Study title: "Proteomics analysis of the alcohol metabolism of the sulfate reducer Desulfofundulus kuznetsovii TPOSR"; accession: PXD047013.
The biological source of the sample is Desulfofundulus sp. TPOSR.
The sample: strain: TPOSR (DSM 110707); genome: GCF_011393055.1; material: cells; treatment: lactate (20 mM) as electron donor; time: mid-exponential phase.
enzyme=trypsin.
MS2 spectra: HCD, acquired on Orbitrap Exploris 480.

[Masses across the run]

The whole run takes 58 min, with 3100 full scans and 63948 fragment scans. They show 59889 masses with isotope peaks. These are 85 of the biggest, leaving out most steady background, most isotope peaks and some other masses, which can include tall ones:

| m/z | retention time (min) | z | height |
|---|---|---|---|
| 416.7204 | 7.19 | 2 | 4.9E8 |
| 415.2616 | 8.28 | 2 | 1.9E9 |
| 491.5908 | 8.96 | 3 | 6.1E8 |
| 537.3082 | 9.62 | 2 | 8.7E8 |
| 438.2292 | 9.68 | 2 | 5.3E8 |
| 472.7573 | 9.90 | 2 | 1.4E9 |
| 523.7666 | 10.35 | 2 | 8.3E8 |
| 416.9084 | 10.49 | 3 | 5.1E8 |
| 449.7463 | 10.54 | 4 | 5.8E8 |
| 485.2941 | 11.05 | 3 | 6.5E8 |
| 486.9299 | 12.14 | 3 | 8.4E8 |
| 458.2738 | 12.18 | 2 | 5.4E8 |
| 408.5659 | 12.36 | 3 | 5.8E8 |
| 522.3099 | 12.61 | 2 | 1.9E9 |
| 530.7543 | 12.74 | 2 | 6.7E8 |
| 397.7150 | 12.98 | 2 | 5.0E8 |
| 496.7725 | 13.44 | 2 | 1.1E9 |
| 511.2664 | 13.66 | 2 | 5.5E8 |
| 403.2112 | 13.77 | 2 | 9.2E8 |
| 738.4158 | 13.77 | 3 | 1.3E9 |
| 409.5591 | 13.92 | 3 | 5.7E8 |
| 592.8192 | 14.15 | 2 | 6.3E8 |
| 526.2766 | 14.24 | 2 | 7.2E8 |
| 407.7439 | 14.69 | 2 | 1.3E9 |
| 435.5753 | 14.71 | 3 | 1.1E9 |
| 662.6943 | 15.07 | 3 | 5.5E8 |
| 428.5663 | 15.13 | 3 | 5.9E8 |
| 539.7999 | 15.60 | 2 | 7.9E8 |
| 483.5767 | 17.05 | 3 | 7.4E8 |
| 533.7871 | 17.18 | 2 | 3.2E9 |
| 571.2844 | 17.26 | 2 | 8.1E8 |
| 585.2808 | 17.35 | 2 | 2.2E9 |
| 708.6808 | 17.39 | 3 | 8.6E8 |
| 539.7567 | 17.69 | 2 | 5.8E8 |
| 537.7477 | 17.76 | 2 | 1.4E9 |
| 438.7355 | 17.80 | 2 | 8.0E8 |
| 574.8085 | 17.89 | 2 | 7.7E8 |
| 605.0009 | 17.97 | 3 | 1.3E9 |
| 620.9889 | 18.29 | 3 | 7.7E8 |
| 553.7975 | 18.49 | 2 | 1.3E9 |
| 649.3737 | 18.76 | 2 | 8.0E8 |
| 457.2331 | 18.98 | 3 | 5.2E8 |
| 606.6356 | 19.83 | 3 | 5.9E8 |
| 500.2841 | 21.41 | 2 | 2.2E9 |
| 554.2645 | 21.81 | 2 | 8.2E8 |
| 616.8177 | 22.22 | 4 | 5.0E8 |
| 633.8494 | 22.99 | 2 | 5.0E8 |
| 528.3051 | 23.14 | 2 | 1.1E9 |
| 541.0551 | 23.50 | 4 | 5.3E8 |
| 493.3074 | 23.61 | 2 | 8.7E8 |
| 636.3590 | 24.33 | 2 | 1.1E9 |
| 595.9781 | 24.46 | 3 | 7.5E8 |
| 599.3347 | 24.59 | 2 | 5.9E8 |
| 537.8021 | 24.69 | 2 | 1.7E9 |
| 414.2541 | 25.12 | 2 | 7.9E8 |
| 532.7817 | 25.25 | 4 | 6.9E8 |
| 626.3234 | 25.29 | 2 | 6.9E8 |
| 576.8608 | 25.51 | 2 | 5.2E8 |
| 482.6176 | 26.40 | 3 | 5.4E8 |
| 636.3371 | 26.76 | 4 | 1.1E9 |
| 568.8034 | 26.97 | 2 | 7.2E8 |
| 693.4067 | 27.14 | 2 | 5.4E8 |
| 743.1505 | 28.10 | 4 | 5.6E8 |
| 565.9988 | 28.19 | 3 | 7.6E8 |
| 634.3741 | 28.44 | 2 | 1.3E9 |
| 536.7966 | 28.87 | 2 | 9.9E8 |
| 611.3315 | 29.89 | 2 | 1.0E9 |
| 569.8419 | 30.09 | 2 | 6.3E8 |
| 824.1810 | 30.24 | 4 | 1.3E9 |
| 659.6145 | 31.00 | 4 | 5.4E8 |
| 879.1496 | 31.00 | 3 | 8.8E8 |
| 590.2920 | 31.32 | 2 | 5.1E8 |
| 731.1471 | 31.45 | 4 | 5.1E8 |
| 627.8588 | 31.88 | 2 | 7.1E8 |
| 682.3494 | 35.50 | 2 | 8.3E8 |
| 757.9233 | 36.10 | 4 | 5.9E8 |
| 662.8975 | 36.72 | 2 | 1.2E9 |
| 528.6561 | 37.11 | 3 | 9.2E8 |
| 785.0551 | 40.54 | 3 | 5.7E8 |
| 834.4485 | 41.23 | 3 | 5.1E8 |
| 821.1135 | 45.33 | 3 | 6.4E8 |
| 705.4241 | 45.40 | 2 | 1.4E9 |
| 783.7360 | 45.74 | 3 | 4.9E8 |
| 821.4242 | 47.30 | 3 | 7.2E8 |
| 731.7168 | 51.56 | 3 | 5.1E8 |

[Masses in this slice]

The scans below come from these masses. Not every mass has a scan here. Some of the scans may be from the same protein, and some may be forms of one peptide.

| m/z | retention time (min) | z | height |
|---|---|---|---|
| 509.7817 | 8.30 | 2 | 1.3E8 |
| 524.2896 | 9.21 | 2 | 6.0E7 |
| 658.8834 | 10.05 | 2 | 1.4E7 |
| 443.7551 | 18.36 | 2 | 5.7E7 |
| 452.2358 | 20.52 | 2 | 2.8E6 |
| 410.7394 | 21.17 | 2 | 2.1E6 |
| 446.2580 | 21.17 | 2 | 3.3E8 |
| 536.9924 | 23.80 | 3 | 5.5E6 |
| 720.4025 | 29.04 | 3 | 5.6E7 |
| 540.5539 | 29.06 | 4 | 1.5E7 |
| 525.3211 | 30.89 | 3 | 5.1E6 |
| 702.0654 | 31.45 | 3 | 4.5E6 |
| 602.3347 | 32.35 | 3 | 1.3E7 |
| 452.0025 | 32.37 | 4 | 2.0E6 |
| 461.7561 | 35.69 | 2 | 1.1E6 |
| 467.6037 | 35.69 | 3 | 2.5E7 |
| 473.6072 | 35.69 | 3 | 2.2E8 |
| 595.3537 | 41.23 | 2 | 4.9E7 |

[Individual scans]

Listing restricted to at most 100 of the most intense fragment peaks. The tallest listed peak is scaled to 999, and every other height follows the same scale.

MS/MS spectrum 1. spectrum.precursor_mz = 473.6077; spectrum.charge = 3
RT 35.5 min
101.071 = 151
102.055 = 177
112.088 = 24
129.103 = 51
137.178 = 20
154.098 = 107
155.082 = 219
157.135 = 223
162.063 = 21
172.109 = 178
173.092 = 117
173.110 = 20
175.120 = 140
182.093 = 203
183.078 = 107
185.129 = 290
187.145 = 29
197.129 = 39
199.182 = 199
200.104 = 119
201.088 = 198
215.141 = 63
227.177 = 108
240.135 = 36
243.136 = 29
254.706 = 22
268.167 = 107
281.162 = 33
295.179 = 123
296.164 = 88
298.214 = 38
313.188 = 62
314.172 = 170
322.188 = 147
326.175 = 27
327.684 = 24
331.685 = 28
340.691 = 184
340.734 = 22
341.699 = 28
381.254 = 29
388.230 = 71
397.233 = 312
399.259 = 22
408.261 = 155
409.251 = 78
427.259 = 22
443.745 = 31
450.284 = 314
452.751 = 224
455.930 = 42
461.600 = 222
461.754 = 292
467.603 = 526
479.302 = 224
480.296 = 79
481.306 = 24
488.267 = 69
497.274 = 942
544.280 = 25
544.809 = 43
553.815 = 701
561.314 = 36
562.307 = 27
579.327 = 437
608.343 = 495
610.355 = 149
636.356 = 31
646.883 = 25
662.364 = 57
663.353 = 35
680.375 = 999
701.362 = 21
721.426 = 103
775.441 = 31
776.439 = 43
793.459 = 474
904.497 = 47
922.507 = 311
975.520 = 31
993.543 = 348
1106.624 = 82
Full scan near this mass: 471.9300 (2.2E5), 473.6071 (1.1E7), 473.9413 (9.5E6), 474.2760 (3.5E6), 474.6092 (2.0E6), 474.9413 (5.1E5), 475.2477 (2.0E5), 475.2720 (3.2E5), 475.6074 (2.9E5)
Assigned peaks: {"a1": 101.071, "E immonium": 102.055, "R-NH3 immonium": 112.088, "int. AI-CO": 157.135, "a2": 172.109, "int. AE-CO": 173.092, "a2 13C": 173.110, "y1": 175.120, "b2-H2O": 182.093, "b2-NH3": 183.078, "int. AI": 185.129, "int. LT-CO": 187.145, "int. LT-H2O": 197.129, "int. IL-CO": 199.182, "b2": 200.104, "int. AE": 201.088, "int. LT": 215.141, "int. IL": 227.177, "int. EL": 243.136, "y4-H2O^2": 281.162, "b3-H2O": 295.179, "b3-NH3": 296.164, "int. AIL": 298.214, "b3": 313.188, "int. LAE": 314.172, "y2": 322.188, "y5-H2O^2": 331.685, "y5^2": 340.691, "y6-H2O^2": 388.230, "y6^2": 397.233, "b4-H2O": 408.261, "int. ILAE": 427.259, "y3": 450.284, "y7-H2O^2": 452.751, "y7^2": 461.754, "parent-H2O^3": 467.603, "b5-H2O": 479.302, "y8-H2O^2": 488.267, "y8^2": 497.274, "y9-H2O^2": 544.809, "y9^2": 553.815, "y4-H2O": 561.314, "y4": 579.327, "b6-H2O": 608.343, "y10^2": 610.355, "y5-H2O": 662.364, "y5-NH3": 663.353, "y5": 680.375, "b7-H2O": 721.426, "y6-H2O": 775.441, "y6-NH3": 776.439, "y6": 793.459, "y7-H2O": 904.497, "y7": 922.507, "y8-H2O": 975.520, "y8": 993.543, "y9": 1106.624}
Best candidate: QAILAELTEKFR [0.99]
From: Large ribosomal subunit protein uL10 (rplJ, A0A1M6LZF4, Desulfofundulus thermosubterraneus)

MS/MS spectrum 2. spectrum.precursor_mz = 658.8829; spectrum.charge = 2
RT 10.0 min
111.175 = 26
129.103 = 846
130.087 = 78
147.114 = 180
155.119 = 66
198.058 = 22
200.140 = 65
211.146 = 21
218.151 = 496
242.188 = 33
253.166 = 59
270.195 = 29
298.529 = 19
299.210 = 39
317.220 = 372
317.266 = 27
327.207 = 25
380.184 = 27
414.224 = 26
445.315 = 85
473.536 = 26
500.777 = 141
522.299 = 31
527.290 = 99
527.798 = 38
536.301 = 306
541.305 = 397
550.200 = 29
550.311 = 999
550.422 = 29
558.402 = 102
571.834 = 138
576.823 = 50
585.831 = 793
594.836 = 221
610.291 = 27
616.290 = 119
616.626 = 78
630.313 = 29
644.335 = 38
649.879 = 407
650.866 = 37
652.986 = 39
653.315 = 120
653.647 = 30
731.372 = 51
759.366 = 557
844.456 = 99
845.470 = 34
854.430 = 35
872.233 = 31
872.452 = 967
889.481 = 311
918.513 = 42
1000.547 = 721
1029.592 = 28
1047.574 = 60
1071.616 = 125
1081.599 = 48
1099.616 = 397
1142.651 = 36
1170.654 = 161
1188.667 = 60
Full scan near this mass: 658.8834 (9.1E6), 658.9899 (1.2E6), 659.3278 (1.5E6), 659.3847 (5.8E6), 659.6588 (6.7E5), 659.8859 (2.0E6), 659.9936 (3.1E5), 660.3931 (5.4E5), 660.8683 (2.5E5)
Assigned peaks: {"y1-H2O": 129.103, "y1-NH3": 130.087, "y1": 147.114, "y2-H2O": 200.140, "y2": 218.151, "int. LK": 242.188, "b2-NH3": 253.166, "b2": 270.195, "y3-H2O": 299.210, "y3": 317.220, "b7^2": 380.184, "y4": 445.315, "b9^2": 500.777, "b10-H2O^2": 541.305, "b10^2": 550.311, "y5": 558.402, "b11-H2O^2": 576.823, "b11^2": 585.831, "parent-H2O^2": 649.879, "a7": 731.372, "b7": 759.366, "a8": 844.456, "b8": 872.452, "b9": 1000.547, "y10": 1047.574, "a10": 1071.616, "b10-H2O": 1081.599, "b10": 1099.616, "a11": 1142.651, "b11": 1170.654}
Best candidate: LRESGSELKVAK [0.99]
From: Large ribosomal subunit protein uL10 (rplJ, A0A1M6LZF4, Desulfofundulus thermosubterraneus)

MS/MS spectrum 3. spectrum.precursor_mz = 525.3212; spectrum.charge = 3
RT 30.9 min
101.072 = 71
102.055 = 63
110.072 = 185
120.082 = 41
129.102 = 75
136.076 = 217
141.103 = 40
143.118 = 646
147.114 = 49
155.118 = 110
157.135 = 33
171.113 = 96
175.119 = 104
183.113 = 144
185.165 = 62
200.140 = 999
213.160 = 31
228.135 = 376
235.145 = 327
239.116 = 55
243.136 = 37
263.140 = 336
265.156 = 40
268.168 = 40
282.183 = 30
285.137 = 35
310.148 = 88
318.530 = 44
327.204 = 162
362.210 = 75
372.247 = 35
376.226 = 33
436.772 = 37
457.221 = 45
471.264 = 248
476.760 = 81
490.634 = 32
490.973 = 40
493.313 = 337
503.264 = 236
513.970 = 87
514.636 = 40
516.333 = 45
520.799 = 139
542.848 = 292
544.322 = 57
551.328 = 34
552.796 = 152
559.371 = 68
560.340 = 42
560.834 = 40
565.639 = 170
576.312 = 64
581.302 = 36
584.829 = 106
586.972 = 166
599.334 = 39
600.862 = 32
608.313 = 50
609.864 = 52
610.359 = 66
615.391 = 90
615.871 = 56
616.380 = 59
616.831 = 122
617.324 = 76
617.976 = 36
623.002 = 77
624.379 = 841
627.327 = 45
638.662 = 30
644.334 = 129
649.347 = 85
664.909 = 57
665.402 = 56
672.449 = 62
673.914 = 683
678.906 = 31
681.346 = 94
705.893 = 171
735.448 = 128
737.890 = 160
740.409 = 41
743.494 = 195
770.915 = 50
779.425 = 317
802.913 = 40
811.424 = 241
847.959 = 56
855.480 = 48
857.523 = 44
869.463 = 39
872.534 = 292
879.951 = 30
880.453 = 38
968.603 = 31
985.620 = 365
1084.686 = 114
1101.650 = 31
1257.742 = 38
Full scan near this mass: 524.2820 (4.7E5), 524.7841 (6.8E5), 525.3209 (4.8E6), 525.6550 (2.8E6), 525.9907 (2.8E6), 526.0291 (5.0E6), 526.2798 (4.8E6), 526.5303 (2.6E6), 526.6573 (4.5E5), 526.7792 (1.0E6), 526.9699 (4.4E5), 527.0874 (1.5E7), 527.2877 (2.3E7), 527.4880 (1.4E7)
Assigned peaks: {"Q immonium": 101.072, "E immonium": 102.055, "y1-H2O": 129.102, "Y immonium": 136.076, "y1": 147.114, "int. LV-CO": 185.165, "a2": 200.140, "int. LV": 213.160, "b2": 228.135, "int. VY-CO": 235.145, "int. LE": 243.136, "int. VY": 263.140, "b3": 327.204, "int. VYV": 362.210, "y6^2": 372.247, "int. LVY": 376.226, "y7^2": 436.772, "y8^2": 493.313, "y9^2": 542.848, "y4": 559.371, "y10-NH3^2": 615.871, "y10^2": 624.379, "y11-H2O^2": 664.909, "y11-NH3^2": 665.402, "y5": 672.449, "y11^2": 673.914, "y6": 743.494, "y7": 872.534, "y8": 985.620, "y9": 1084.686}
Best candidate: NLVYVLEAIRKQK [0.99]
From: Large ribosomal subunit protein uL10 (rplJ, A0A1M6LZF4, Desulfofundulus thermosubterraneus)

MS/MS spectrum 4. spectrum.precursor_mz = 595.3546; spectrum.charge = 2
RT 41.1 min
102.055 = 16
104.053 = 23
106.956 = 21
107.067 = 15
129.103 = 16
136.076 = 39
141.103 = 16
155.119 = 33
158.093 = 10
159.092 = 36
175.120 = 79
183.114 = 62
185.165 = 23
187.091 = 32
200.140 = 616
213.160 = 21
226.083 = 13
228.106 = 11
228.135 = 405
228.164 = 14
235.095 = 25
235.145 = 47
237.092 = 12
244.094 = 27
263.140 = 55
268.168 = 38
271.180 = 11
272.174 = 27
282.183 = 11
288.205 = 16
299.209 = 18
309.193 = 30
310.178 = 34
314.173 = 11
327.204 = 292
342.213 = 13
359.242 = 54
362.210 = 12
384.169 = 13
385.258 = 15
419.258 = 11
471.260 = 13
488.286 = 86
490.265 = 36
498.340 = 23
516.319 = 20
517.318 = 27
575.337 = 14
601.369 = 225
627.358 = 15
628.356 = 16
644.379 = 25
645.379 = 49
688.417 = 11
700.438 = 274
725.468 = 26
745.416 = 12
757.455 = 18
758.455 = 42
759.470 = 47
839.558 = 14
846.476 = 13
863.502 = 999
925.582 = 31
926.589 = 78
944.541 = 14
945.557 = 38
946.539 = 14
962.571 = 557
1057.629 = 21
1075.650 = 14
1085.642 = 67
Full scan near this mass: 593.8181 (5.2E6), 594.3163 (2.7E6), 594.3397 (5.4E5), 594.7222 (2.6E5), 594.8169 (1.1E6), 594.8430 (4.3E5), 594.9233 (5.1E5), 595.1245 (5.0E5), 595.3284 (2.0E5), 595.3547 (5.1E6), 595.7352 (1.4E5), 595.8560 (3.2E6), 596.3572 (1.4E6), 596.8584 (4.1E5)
Relative to scan 3, this peptide measures about 384.25 Da lighter. The peaks in common include that scan's b2 and b3. Shifted by that mass: scan 3's y4 to 175.120 (y1 here), y5 to 288.205 (y2 here), y6 to 359.242 (y3 here), y7 to 488.286 (y4 here), y8 to 601.369 (y5 here).
Assigned peaks: {"E immonium": 102.055, "Y immonium": 136.076, "y1-NH3": 158.093, "y1": 175.120, "int. LV-CO": 185.165, "a2": 200.140, "int. LV": 213.160, "b2": 228.135, "int. VY-CO": 235.145, "int. VY": 263.140, "y2-NH3": 271.180, "y2": 288.205, "a3": 299.209, "b3-H2O": 309.193, "b3-NH3": 310.178, "int. LEA": 314.173, "b3": 327.204, "y3-NH3": 342.213, "y3": 359.242, "int. VYV": 362.210, "y4-NH3": 471.260, "y4": 488.286, "b4": 490.265, "y5": 601.369, "y6": 700.438, "y7-NH3": 846.476, "y7": 863.502, "y8": 962.571, "y9": 1075.650}
Best candidate: NLVYVLEAIR [0.99]
From: Large ribosomal subunit protein uL10 (rplJ, A0A1M6LZF4, Desulfofundulus thermosubterraneus)

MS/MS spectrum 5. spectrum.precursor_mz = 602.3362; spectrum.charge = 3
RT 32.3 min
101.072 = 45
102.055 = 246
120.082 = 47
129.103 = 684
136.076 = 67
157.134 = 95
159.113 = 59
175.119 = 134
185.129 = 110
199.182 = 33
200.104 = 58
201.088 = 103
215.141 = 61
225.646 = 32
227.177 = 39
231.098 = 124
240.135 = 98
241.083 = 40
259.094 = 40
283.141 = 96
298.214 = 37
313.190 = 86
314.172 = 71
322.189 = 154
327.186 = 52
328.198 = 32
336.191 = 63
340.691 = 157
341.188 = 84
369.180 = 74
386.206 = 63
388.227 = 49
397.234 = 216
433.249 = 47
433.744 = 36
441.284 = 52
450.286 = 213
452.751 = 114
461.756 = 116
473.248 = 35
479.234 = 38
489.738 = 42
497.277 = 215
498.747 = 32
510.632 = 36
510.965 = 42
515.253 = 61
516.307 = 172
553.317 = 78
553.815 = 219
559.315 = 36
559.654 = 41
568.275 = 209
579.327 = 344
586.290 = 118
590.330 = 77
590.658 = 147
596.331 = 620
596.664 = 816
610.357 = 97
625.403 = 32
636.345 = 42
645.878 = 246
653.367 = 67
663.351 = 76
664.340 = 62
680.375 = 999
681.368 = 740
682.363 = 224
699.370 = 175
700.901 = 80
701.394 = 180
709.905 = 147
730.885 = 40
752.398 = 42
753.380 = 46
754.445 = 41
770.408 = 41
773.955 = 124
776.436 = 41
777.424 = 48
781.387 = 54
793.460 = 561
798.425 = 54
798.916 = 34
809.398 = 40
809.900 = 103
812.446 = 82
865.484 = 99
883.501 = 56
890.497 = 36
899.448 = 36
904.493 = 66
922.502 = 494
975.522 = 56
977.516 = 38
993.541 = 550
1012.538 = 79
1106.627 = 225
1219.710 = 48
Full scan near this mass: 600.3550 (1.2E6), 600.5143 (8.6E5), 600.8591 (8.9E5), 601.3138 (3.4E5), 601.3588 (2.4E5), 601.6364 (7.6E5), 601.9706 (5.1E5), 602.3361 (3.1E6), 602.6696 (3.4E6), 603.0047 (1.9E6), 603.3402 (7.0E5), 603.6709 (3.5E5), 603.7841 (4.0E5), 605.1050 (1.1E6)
Against scan 1, the neutral mass is about 386.19 Da heavier. The peaks in common include scan 1's y6^2, y7, y7^2, y8, y8^2, y9, y9^2 and y10^2. Moved by the same mass: that scan's b2 to 586.290 (b5 here), b3 to 699.370 (b6 here).
Assigned peaks: {"Q immonium": 101.072, "a1": 102.055, "F immonium": 120.082, "int. AI-CO": 157.134, "y1": 175.119, "int. AI": 185.129, "int. IL-CO": 199.182, "int. QA": 200.104, "int. AE": 201.088, "int. LT": 215.141, "y3^2": 225.646, "int. IL": 227.177, "a2": 231.098, "b2-H2O": 241.083, "b2": 259.094, "int. AIL": 298.214, "int. QAI": 313.190, "int. LAE": 314.172, "y2": 322.189, "int. KQA": 328.198, "y5^2": 340.691, "b6-H2O^2": 341.188, "b3-H2O": 369.180, "int. EKQ": 386.206, "y6-H2O^2": 388.227, "y6^2": 397.234, "int. KQAI": 441.284, "y3": 450.286, "y7-H2O^2": 452.751, "y7^2": 461.756, "y8^2": 497.277, "b4": 515.253, "y13^3": 516.307, "y9^2": 553.815, "b5-H2O": 568.275, "y4": 579.327, "b5": 586.290, "parent-H2O^3": 596.331, "parent-NH3^3": 596.664, "y10^2": 610.357, "y11^2": 645.878, "y5-NH3": 663.351, "y5": 680.375, "b6-H2O": 681.368, "b6": 699.370, "y12-H2O^2": 700.901, "y12-NH3^2": 701.394, "y12^2": 709.905, "y13^2": 773.955, "y6-NH3": 776.436, "y6": 793.460, "b7": 812.446, "b8-H2O": 865.484, "b8": 883.501, "y7-H2O": 904.493, "y7": 922.502, "y8-H2O": 975.522, "y8": 993.541, "b9": 1012.538, "y9": 1106.627, "y10": 1219.710}
Best candidate: EEKQAILAELTEKFR [0.99]
From: Large ribosomal subunit protein uL10 (rplJ, A0A1M6LZF4, Desulfofundulus thermosubterraneus)

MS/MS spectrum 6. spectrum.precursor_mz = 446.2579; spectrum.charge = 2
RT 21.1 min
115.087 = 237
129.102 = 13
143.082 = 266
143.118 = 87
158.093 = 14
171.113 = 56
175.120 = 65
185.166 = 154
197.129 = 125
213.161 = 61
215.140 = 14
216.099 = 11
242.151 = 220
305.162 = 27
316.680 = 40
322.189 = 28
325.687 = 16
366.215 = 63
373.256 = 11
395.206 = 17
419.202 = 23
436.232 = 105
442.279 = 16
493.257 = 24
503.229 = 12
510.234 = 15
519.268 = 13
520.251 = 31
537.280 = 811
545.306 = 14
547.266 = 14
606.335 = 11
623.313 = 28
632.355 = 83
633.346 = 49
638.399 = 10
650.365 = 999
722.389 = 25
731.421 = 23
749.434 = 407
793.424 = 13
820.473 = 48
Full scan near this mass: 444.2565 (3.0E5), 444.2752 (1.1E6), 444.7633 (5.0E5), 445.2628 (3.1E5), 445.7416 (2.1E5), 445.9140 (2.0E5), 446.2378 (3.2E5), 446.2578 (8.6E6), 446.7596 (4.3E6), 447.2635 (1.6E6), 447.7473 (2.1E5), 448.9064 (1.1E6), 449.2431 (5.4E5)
Assigned peaks: {"a2": 115.087, "b2": 143.082, "int. AV-CO": 143.118, "y1-NH3": 158.093, "int. AV": 171.113, "y1": 175.120, "int. VL-CO": 185.166, "int. LT-H2O": 197.129, "int. VL": 213.161, "int. LT": 215.140, "int. TN": 216.099, "b3": 242.151, "y2-NH3": 305.162, "y5-H2O^2": 316.680, "y2": 322.189, "y5^2": 325.687, "y6-H2O^2": 366.215, "y3-NH3": 419.202, "y3": 436.232, "y4-H2O": 519.268, "y4-NH3": 520.251, "y4": 537.280, "y5-H2O": 632.355, "y5": 650.365, "y6-H2O": 731.421, "y6": 749.434, "y7": 820.473}
Best candidate: AAVLTNFR [0.99]
From: Large ribosomal subunit protein uL10 (rplJ, A0A1M6LZF4, Desulfofundulus thermosubterraneus)

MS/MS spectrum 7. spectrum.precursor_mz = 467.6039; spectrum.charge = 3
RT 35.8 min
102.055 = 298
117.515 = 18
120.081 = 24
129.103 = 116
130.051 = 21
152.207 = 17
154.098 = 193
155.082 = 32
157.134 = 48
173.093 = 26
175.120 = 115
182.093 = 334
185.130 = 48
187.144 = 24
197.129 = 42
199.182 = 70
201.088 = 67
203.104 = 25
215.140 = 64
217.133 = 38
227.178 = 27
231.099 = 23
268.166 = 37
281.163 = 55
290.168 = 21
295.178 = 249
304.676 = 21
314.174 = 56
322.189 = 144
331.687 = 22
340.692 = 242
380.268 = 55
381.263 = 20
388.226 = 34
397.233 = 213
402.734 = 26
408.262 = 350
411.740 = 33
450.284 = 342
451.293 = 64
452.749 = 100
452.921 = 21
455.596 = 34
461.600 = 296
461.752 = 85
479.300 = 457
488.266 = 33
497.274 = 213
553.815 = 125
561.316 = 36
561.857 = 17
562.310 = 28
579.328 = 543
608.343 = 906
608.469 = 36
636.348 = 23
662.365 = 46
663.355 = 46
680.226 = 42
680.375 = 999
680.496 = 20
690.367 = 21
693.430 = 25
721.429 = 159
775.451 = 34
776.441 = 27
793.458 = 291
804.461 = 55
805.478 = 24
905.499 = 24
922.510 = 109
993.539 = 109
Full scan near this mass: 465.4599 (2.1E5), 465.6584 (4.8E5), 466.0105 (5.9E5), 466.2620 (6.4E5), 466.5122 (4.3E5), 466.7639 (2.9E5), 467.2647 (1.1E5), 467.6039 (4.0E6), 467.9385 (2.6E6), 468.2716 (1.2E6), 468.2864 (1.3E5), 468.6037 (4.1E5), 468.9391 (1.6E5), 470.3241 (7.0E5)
Assigned peaks: none made
Best candidate: unidentified

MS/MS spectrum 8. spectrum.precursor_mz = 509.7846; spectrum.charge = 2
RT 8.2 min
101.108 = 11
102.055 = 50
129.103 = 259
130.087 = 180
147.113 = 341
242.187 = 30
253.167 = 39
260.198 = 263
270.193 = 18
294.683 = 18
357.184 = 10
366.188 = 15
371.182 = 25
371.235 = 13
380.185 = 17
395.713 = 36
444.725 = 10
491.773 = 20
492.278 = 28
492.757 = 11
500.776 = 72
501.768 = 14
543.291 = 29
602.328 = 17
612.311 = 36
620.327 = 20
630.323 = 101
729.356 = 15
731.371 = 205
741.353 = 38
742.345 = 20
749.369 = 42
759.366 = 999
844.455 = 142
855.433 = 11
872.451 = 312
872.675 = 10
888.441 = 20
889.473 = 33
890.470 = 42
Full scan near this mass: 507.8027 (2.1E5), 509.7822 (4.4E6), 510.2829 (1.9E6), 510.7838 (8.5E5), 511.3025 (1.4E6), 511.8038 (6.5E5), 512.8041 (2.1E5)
Against scan 2, this peptide measures about 298.20 Da lighter. Recurring here: that scan's b2, b7, b7^2, b8 and y1. Moved by the same mass: scan 2's y5 to 260.198 (y2 here), y10 to 749.369 (y7 here).
Assigned peaks: {"K immonium": 101.108, "E immonium": 102.055, "y1-H2O": 129.103, "y1-NH3": 130.087, "y1": 147.113, "y2-H2O": 242.187, "b2-NH3": 253.167, "y2": 260.198, "b2": 270.193, "b7-H2O^2": 371.182, "b7^2": 380.185, "y8-NH3^2": 444.725, "parent-H2O^2": 500.776, "b5": 543.291, "a6": 602.328, "b6-H2O": 612.311, "y6": 620.327, "b6": 630.323, "a7": 731.371, "b7-H2O": 741.353, "b7-NH3": 742.345, "y7": 749.369, "b7": 759.366, "a8": 844.455, "b8": 872.451, "y8-NH3": 888.441}
Best candidate: LRESGSELK [0.99]
From: Large ribosomal subunit protein uL10 (rplJ, A0A1M6LZF4, Desulfofundulus thermosubterraneus)

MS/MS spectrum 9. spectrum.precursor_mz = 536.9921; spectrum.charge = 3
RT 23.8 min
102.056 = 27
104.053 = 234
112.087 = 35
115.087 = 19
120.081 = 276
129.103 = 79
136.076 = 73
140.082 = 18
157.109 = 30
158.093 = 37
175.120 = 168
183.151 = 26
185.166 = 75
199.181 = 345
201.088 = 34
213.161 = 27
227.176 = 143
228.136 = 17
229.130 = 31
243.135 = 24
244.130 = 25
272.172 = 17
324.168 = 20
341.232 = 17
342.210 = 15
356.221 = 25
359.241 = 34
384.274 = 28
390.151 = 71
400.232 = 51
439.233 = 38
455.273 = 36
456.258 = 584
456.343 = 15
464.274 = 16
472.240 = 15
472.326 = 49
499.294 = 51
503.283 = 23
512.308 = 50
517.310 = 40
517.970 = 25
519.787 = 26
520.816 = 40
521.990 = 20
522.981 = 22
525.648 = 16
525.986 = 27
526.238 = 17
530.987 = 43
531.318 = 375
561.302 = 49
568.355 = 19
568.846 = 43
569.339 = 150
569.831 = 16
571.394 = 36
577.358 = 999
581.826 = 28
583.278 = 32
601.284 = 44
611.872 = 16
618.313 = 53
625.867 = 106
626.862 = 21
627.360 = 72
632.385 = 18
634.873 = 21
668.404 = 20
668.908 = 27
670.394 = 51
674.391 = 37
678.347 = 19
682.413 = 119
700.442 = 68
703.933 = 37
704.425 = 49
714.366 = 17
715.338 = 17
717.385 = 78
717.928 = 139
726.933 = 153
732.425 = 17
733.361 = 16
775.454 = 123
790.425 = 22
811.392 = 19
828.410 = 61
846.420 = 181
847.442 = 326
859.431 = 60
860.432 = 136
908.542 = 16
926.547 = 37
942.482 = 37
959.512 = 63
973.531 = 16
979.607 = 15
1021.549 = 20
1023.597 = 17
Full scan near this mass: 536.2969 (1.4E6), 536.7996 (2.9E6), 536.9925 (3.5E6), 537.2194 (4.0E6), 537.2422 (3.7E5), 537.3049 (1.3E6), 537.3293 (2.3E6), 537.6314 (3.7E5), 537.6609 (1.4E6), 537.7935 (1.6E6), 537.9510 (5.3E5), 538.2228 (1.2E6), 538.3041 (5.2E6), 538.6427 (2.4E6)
Assigned peaks: {"E immonium": 102.056, "R-NH3 immonium": 112.087, "y1-H2O": 157.109, "y1-NH3": 158.093, "y1": 175.120, "int. VL-CO": 185.166, "int. LL-CO": 199.181, "int. VL": 213.161, "int. LL": 227.176, "y2-NH3": 229.130, "b3": 341.232, "y3": 359.241, "b4-NH3": 439.233, "b8^2": 455.273, "b4": 456.258, "y4": 472.326, "y9-NH3^2": 512.308, "b9^2": 519.787, "y9^2": 520.816, "parent-H2O^3": 530.987, "parent-NH3^3": 531.318, "y10-H2O^2": 568.355, "y10-NH3^2": 568.846, "b5": 569.339, "y5": 571.394, "y10^2": 577.358, "b11^2": 625.867, "y11^2": 634.873, "y12^2": 670.394, "b12^2": 682.413, "y6": 700.442, "b13^2": 717.928, "y13^2": 726.933, "y8-NH3": 926.547, "b9-NH3": 1021.549, "y9-NH3": 1023.597}
Best candidate: RLADLPSREVLLAR [0.99]
From: Large ribosomal subunit protein uL10 (rplJ, A0A1M6LZF4, Desulfofundulus thermosubterraneus)

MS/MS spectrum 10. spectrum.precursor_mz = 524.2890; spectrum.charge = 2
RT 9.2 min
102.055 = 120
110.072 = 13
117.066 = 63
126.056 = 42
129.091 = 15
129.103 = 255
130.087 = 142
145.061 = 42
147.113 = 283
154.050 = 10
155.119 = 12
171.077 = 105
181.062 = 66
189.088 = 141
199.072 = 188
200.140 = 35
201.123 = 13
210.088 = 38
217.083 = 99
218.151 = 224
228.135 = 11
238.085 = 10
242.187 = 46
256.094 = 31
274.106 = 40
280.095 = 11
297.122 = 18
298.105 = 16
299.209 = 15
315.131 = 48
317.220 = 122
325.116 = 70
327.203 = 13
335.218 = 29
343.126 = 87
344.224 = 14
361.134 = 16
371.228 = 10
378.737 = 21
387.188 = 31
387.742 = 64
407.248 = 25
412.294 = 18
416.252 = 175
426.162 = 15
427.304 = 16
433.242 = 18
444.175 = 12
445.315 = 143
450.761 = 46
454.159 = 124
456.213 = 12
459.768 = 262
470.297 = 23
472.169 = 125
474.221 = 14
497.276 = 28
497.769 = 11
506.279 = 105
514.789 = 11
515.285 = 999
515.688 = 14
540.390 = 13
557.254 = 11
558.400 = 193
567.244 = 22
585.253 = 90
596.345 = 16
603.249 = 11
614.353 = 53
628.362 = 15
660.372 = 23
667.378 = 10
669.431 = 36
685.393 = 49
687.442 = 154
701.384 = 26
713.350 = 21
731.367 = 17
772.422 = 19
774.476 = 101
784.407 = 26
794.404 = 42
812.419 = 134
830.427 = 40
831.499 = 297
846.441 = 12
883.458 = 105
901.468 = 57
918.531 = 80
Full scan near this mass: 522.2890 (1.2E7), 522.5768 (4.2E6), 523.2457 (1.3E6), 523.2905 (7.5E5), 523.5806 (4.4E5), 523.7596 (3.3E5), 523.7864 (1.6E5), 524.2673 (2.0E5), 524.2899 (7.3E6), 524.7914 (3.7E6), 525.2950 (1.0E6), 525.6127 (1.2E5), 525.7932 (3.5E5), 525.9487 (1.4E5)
Against scan 2, this peptide measures about 269.19 Da lighter. The peaks in common include that scan's y1, y2, y3, y4 and y5. Shifted by that mass: scan 2's b9 to 731.367 (b7 here), b10 to 830.427 (b8 here), b11 to 901.468 (b9 here).
Assigned peaks: {"a1": 102.055, "int. SG-CO": 117.066, "y1-H2O": 129.103, "y1-NH3": 130.087, "int. SG": 145.061, "y1": 147.113, "a2": 189.088, "b2-H2O": 199.072, "y2-H2O": 200.140, "y2-NH3": 201.123, "b2": 217.083, "y2": 218.151, "int. LK": 242.187, "b3-H2O": 256.094, "b3": 274.106, "y3-H2O": 299.209, "y3": 317.220, "y6-H2O^2": 335.218, "b4-H2O": 343.126, "y6^2": 344.224, "b4": 361.134, "int. ELK": 371.228, "y7-H2O^2": 378.737, "int. GSEL": 387.188, "y7^2": 387.742, "y8-H2O^2": 407.248, "int. LKVA": 412.294, "y8^2": 416.252, "y4-H2O": 427.304, "y4": 445.315, "y9-H2O^2": 450.761, "y9^2": 459.768, "int. ELKV": 470.297, "b5-H2O": 472.169, "parent-H2O^2": 515.285, "y5": 558.400, "b6-H2O": 585.253, "y6-H2O": 669.431, "y6": 687.442, "b7-H2O": 713.350, "b7": 731.367, "y7": 774.476, "b8-H2O": 812.419, "b8": 830.427, "y8": 831.499, "b9-H2O": 883.458, "b9": 901.468, "y9": 918.531}
Best candidate: ESGSELKVAK [0.99]
From: Large ribosomal subunit protein uL10 (rplJ, A0A1M6LZF4, Desulfofundulus thermosubterraneus)

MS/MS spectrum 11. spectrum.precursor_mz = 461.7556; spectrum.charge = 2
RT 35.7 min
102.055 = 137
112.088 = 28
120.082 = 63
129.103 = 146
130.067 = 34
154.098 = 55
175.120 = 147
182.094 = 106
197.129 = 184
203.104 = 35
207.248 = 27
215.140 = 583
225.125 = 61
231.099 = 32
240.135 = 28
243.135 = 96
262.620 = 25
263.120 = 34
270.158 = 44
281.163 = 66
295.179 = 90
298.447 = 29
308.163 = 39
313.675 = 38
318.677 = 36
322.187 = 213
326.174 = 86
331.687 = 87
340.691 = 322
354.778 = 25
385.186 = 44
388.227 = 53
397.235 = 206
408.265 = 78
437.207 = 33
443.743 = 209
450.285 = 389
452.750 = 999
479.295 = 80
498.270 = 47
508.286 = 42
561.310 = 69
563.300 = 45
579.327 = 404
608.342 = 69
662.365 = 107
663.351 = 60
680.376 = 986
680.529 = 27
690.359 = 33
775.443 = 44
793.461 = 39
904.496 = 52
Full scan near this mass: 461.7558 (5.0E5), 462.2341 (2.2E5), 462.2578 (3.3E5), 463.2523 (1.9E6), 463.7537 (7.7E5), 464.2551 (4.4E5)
Compared with scan 1, the neutral mass is about 496.30 Da lighter. The two peak together, so the shorter may have broken off the longer in the ion source. Recurring here: that scan's y1, y2, y3, y4, y5, y5^2, y6 and y6^2.
Assigned peaks: {"a1": 102.055, "R-NH3 immonium": 112.088, "F immonium": 120.082, "y1": 175.120, "int. TE-CO": 203.104, "a2": 215.140, "b2-H2O": 225.125, "int. TE": 231.099, "b2": 243.135, "y4-H2O^2": 281.163, "y2": 322.187, "b3-H2O": 326.174, "y5-H2O^2": 331.687, "y5^2": 340.691, "y6-H2O^2": 388.227, "y6^2": 397.235, "y3": 450.285, "parent-H2O^2": 452.750, "y4": 579.327, "y5-H2O": 662.365, "y5-NH3": 663.351, "y5": 680.376, "y6-H2O": 775.443, "y6": 793.461}
Best candidate: ELTEKFR [0.99]
From: Large ribosomal subunit protein uL10 (rplJ, A0A1M6LZF4, Desulfofundulus thermosubterraneus)

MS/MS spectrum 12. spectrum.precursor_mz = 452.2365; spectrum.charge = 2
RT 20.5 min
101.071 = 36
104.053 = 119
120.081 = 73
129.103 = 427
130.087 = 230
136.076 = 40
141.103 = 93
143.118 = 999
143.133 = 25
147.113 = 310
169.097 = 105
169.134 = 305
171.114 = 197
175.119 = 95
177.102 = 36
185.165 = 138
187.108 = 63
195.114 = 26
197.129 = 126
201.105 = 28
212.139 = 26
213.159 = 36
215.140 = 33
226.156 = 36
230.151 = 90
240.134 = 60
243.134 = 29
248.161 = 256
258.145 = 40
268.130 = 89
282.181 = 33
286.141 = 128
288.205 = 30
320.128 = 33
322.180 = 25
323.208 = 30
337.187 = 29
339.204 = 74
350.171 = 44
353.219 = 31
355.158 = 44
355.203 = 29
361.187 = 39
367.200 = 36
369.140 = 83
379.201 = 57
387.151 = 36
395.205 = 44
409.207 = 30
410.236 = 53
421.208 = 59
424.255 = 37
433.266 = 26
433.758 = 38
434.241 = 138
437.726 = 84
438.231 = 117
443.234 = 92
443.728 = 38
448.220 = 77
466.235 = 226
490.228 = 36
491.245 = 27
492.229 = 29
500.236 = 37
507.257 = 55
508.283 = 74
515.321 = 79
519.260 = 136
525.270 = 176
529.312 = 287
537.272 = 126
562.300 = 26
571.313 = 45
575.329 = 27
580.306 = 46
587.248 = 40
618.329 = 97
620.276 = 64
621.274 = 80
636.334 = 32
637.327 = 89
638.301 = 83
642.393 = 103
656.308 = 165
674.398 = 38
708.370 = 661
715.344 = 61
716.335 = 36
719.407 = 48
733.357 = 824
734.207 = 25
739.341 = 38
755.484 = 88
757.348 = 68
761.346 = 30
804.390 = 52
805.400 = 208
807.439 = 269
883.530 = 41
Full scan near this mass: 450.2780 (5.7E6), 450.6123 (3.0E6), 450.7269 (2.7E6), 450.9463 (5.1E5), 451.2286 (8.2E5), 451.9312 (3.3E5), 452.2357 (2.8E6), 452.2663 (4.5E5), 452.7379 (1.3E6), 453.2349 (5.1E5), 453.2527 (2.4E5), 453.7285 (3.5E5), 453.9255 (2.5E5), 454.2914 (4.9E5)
Assigned peaks: {"M immonium": 104.053, "y1-H2O": 129.103, "y1-NH3": 130.087, "a2": 143.118, "y1": 147.113, "b2": 171.114, "y2-H2O": 230.151, "a3": 240.134, "y2": 248.161, "int. VAS": 258.145, "b3": 268.130, "int. SMT": 320.128, "a4": 339.204, "y3-H2O": 361.187, "b4": 367.200, "y3": 379.201, "b5": 438.231, "parent-H2O^2": 443.234, "parent-NH3^2": 443.728, "y4-H2O": 448.220, "y4": 466.235, "b6-H2O": 507.257, "y5-H2O": 519.260, "b6": 525.270, "y5": 537.272, "y6-H2O": 618.329, "y6": 636.334, "b7-H2O": 638.301, "b7": 656.308, "y7-H2O": 715.344, "y7-NH3": 716.335, "y7": 733.357, "b8-H2O": 739.341, "b8": 757.348}
Best candidate: GLD(-18.01)VASMTK [0.60]; GLDVAS(-18.01)MTK [0.05]
From: Large ribosomal subunit protein uL10 (rplJ, A0A1M6LZF4, Desulfofundulus thermosubterraneus), if the peptide is right

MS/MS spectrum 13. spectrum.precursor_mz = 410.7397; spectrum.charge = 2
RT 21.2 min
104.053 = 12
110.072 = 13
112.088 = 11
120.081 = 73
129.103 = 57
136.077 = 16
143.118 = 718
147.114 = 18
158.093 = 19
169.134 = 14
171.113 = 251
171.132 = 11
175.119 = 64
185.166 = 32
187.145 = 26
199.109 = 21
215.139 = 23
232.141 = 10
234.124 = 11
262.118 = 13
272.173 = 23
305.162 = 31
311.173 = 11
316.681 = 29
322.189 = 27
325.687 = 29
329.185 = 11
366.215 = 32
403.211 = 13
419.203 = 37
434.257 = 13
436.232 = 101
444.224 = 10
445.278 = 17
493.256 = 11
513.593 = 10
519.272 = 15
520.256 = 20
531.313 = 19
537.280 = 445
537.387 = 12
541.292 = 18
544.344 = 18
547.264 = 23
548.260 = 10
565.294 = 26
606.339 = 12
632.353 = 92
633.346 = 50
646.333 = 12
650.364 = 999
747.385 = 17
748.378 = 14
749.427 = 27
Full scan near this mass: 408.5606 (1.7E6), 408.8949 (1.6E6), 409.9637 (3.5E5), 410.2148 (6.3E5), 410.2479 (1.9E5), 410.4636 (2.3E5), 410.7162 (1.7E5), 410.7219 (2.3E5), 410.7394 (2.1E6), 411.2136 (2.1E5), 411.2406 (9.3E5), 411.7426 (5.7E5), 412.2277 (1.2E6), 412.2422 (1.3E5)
Relative to scan 6, the neutral mass is about 71.04 Da lighter. The two peak together, so the shorter may have broken off the longer in the ion source. The peaks in common include scan 6's y1, y2, y3, y4, y5, y5^2 and y6. Shifted by that mass: scan 6's b3 to 171.113 (b2 here).
Assigned peaks: {"R-NH3 immonium": 112.088, "F immonium": 120.081, "a2": 143.118, "y1-NH3": 158.093, "b2": 171.113, "y1": 175.119, "int. LT-CO": 187.145, "int. LT": 215.139, "int. NF-CO": 234.124, "int. NF": 262.118, "y2-NH3": 305.162, "int. LTN-H2O": 311.173, "y5-H2O^2": 316.681, "y2": 322.189, "y5^2": 325.687, "int. LTN": 329.185, "y6-H2O^2": 366.215, "y3-NH3": 419.203, "y3": 436.232, "y4-H2O": 519.272, "y4-NH3": 520.256, "y4": 537.280, "y5-H2O": 632.353, "y5": 650.364, "y6": 749.427}
Best candidate: AVLTNFR [0.99]
From: Large ribosomal subunit protein uL10 (rplJ, A0A1M6LZF4, Desulfofundulus thermosubterraneus)

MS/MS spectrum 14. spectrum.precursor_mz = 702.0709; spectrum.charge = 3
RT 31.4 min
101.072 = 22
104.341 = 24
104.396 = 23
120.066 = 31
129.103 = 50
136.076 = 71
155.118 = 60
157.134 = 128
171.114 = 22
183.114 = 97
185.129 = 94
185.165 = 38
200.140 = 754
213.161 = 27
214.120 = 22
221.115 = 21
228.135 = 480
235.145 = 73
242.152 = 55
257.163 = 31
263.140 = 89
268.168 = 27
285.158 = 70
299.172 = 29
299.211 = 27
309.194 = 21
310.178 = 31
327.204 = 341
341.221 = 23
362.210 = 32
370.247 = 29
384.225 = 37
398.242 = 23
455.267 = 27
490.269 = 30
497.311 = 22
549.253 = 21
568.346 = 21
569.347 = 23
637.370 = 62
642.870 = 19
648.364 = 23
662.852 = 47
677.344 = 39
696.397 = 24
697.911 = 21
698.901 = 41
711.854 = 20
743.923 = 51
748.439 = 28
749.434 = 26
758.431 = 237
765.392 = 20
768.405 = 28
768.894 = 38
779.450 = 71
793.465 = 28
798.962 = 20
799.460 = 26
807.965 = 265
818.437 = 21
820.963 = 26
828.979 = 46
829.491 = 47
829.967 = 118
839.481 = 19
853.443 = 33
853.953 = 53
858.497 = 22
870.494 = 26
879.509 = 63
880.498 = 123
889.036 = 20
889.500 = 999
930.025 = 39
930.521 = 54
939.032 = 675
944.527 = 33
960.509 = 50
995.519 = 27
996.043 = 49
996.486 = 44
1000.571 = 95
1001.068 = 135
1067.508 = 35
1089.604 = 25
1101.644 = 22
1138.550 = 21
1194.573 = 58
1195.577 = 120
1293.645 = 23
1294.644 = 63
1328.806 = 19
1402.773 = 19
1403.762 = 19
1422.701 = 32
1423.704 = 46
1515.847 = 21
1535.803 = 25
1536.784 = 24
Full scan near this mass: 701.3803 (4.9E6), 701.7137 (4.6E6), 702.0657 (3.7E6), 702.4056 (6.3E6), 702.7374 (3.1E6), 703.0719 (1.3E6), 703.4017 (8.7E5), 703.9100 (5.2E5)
Compared with scan 3, the neutral mass is about 530.25 Da heavier. The peaks in common include that scan's b2 and b3. Moved by the same mass, divided by the ion's charge: that scan's y4 to 1089.604 (y10 here), y6^2 to 637.370 (y12^2 here), y7 to 1402.773 (y13 here), y8 to 1515.847 (y14 here), y8^2 to 758.431 (y14^2 here).
Assigned peaks: {"Q immonium": 101.072, "y1": 120.066, "Y immonium": 136.076, "int. LV-CO": 185.165, "a2": 200.140, "int. LV": 213.161, "y2": 221.115, "b2": 228.135, "int. VY-CO": 235.145, "int. KQ": 257.163, "int. VY": 263.140, "a3": 299.211, "b3-H2O": 309.194, "b3-NH3": 310.178, "b3": 327.204, "int. VYV": 362.210, "b4": 490.269, "y6": 549.253, "y12^2": 637.370, "y7": 677.344, "parent-NH3^3": 696.397, "y14-H2O^2": 749.434, "y14^2": 758.431, "y15-H2O^2": 798.962, "y15-NH3^2": 799.460, "y15^2": 807.965, "y16-H2O^2": 880.498, "y16^2": 889.500, "y17-H2O^2": 930.025, "y17-NH3^2": 930.521, "y17^2": 939.032, "y10": 1089.604, "y13": 1402.773, "y14": 1515.847}
Best candidate: NLVYVLEAIRKQKAGEATT [0.90]
From: Large ribosomal subunit protein uL10 (rplJ, A0A1M6LZF4, Desulfofundulus thermosubterraneus)
Probable second peptide in the scan: LAGGVAVIQVGAATETEMKEK (3+), giving b2 185.129, b3 242.152, b4 299.172, b5 398.242, b7 568.346, y11 1194.573, y12 1293.645

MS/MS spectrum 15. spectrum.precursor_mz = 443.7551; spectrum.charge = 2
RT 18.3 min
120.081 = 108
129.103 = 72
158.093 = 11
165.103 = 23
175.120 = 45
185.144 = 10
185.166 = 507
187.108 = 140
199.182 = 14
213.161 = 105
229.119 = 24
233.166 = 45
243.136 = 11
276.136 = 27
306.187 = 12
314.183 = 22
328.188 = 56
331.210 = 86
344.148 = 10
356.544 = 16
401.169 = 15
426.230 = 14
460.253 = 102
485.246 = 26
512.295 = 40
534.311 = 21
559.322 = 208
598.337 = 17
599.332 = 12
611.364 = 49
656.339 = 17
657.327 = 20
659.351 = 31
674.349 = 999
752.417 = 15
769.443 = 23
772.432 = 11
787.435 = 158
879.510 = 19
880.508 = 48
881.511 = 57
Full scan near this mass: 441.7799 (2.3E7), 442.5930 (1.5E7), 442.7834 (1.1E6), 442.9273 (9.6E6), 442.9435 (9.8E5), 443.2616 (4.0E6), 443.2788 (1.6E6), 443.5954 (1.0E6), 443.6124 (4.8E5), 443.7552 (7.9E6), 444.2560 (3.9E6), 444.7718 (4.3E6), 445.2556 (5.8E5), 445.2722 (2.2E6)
Assigned peaks: {"y1-NH3": 158.093, "y1": 175.120, "a2": 185.166, "b2": 213.161, "int. ID": 229.119, "y3-NH3": 314.183, "b3": 328.188, "y3": 331.210, "int. DVE": 344.148, "int. DVEG": 401.169, "y4": 460.253, "y5": 559.322, "y6-H2O": 656.339, "y6-NH3": 657.327, "y6": 674.349, "y7": 787.435}
Best candidate: VIDVEGVR [0.99]
From: Large ribosomal subunit protein uL10 (rplJ, A0A1M6LZF4, Desulfofundulus thermosubterraneus)

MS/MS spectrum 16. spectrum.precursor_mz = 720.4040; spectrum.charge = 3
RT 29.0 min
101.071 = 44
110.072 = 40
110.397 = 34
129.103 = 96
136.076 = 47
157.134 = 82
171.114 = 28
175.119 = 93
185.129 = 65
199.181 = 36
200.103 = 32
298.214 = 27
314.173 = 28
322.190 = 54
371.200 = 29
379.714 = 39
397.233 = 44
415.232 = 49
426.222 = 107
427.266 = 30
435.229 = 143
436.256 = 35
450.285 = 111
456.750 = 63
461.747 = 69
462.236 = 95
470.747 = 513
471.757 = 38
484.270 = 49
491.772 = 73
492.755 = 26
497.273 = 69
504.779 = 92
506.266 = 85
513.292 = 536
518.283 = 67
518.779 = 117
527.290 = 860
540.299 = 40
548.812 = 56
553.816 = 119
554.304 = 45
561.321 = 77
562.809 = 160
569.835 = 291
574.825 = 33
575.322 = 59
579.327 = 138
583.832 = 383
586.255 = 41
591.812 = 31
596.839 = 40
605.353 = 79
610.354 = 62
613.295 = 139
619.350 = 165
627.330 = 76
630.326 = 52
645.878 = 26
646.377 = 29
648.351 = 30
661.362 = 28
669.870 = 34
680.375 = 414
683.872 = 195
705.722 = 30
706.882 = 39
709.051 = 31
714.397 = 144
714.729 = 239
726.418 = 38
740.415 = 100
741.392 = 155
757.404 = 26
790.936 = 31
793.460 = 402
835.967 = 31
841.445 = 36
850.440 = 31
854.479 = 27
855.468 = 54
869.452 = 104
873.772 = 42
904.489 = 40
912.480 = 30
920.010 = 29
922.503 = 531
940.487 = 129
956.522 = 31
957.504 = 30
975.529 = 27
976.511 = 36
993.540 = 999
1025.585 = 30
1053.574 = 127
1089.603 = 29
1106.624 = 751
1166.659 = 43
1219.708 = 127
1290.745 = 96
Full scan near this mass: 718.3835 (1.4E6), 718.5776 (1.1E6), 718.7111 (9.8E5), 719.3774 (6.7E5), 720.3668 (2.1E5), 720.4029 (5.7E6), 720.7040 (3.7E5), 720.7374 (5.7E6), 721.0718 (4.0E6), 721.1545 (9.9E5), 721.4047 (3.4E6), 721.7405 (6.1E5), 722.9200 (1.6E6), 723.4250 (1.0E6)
Against scan 5, the neutral mass is about 354.20 Da heavier. Recurring here: that scan's y7, y8, y8^2, y9, y9^2, y10, y10^2 and y11^2. Shifted by that mass: scan 5's b2 to 613.295 (b5 here), b4 to 869.452 (b7 here), b5 to 940.487 (b8 here), b6 to 1053.574 (b9 here), b7 to 1166.659 (b10 here).
Assigned peaks: {"Q immonium": 101.071, "int. AI-CO": 157.134, "a2": 171.114, "y1": 175.119, "int. AI": 185.129, "int. QA": 200.103, "int. AIL": 298.214, "int. LAE": 314.173, "y2": 322.190, "b6^2": 371.200, "y6^2": 397.233, "b7-H2O^2": 426.222, "b7^2": 435.229, "y3": 450.285, "b8-NH3^2": 462.236, "b8^2": 470.747, "y8^2": 497.273, "int. TEKF": 506.266, "b9-H2O^2": 518.283, "b9-NH3^2": 518.779, "b9^2": 527.290, "y9^2": 553.816, "y4-H2O": 561.321, "b10-H2O^2": 574.825, "b10-NH3^2": 575.322, "y4": 579.327, "b10^2": 583.832, "y10^2": 610.354, "b5": 613.295, "b11^2": 619.350, "y11^2": 645.878, "y11^2 13C": 646.377, "y5": 680.375, "b12^2": 683.872, "parent-H2O^3": 714.397, "parent-NH3^3": 714.729, "b13^2": 740.415, "b6": 741.392, "b14^2": 790.936, "y6": 793.460, "b15^2": 855.468, "b7": 869.452, "y7-H2O": 904.489, "y7": 922.503, "b8": 940.487, "y8-H2O": 975.529, "y8-NH3": 976.511, "y8": 993.540, "b9": 1053.574, "y9-NH3": 1089.603, "y9": 1106.624, "b10": 1166.659, "y10": 1219.708, "y11": 1290.745}
Best candidate: PTREEKQAILAELTEKFR [0.99]
From: Large ribosomal subunit protein uL10 (rplJ, A0A1M6LZF4, Desulfofundulus thermosubterraneus)

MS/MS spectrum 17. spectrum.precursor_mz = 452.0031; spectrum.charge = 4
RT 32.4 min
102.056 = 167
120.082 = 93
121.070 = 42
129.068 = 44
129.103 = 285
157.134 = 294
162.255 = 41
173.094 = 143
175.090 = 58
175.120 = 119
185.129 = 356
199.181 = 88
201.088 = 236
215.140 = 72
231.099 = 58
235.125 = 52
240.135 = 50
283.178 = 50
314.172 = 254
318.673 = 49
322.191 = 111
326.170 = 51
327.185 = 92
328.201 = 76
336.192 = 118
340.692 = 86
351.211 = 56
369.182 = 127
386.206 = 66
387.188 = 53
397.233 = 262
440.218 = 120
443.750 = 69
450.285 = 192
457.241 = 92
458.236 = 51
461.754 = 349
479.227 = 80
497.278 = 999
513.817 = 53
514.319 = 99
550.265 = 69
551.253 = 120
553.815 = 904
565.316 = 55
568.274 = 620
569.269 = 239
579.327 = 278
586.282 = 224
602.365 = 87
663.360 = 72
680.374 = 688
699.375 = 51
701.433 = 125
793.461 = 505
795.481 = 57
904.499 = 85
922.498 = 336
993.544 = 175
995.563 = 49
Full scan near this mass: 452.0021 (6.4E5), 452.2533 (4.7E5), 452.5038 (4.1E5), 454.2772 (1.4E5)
Same neutral mass as scan 5, at another charge and at about the same time. The peaks in common include scan 5's y5^2, y6, y6^2, y7, y7^2, y8, y8^2 and y9^2.
Assigned peaks: {"a1": 102.056, "F immonium": 120.082, "int. AI-CO": 157.134, "int. AE-CO": 173.094, "y1": 175.120, "int. AI": 185.129, "int. AE": 201.088, "int. LT": 215.140, "a2": 231.099, "int. LAE": 314.172, "y2": 322.191, "int. KQA": 328.201, "y5^2": 340.692, "b3-H2O": 369.182, "int. EKQ": 386.206, "b3": 387.188, "y6^2": 397.233, "y3": 450.285, "int. EKQA": 457.241, "y7^2": 461.754, "y8^2": 497.278, "y9^2": 553.815, "b5-H2O": 568.274, "y4": 579.327, "b5": 586.282, "y5": 680.374, "b6": 699.375, "y6": 793.461, "y7-H2O": 904.499, "y7": 922.498, "y8": 993.544}
Best candidate: EEKQAILAELTEKFR [0.99]
From: Large ribosomal subunit protein uL10 (rplJ, A0A1M6LZF4, Desulfofundulus thermosubterraneus)

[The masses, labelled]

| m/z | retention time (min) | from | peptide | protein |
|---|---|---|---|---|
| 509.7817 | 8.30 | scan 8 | LRESGSELK | rplJ |
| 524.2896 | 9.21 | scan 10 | ESGSELKVAK | rplJ |
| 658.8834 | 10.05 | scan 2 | LRESGSELKVAK | rplJ |
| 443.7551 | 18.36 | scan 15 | VIDVEGVR | rplJ |
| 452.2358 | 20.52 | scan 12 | GLD(-18.01)VASMTK (uncertain) | rplJ, if the peptide is right |
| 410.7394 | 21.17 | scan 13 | AVLTNFR | rplJ |
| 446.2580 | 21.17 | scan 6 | AAVLTNFR | rplJ |
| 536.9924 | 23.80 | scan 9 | RLADLPSREVLLAR | rplJ |
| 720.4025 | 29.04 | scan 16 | PTREEKQAILAELTEKFR | rplJ |
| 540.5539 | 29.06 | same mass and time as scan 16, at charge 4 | PTREEKQAILAELTEKFR | rplJ |
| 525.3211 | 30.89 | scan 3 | NLVYVLEAIRKQK | rplJ |
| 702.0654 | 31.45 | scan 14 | NLVYVLEAIRKQKAGEATT | rplJ |
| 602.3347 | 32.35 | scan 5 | EEKQAILAELTEKFR | rplJ |
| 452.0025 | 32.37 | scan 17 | EEKQAILAELTEKFR | rplJ |
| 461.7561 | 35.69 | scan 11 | ELTEKFR | rplJ |
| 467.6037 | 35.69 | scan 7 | unassigned | - |
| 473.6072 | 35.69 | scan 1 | QAILAELTEKFR | rplJ |
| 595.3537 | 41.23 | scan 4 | NLVYVLEAIR | rplJ |

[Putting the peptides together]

- Scans 1, 2, 3, 4, 5, 6, 8, 9, 10, 11, 13, 14, 15, 16 and 17: 14 peptides of Large ribosomal subunit protein uL10 (rplJ, A0A1M6LZF4, Desulfofundulus thermosubterraneus). These scans cover residues 2-19, 23-30, 44-55, 116-137 and 159-177 of its 177 residues. Scan 12 may belong here too.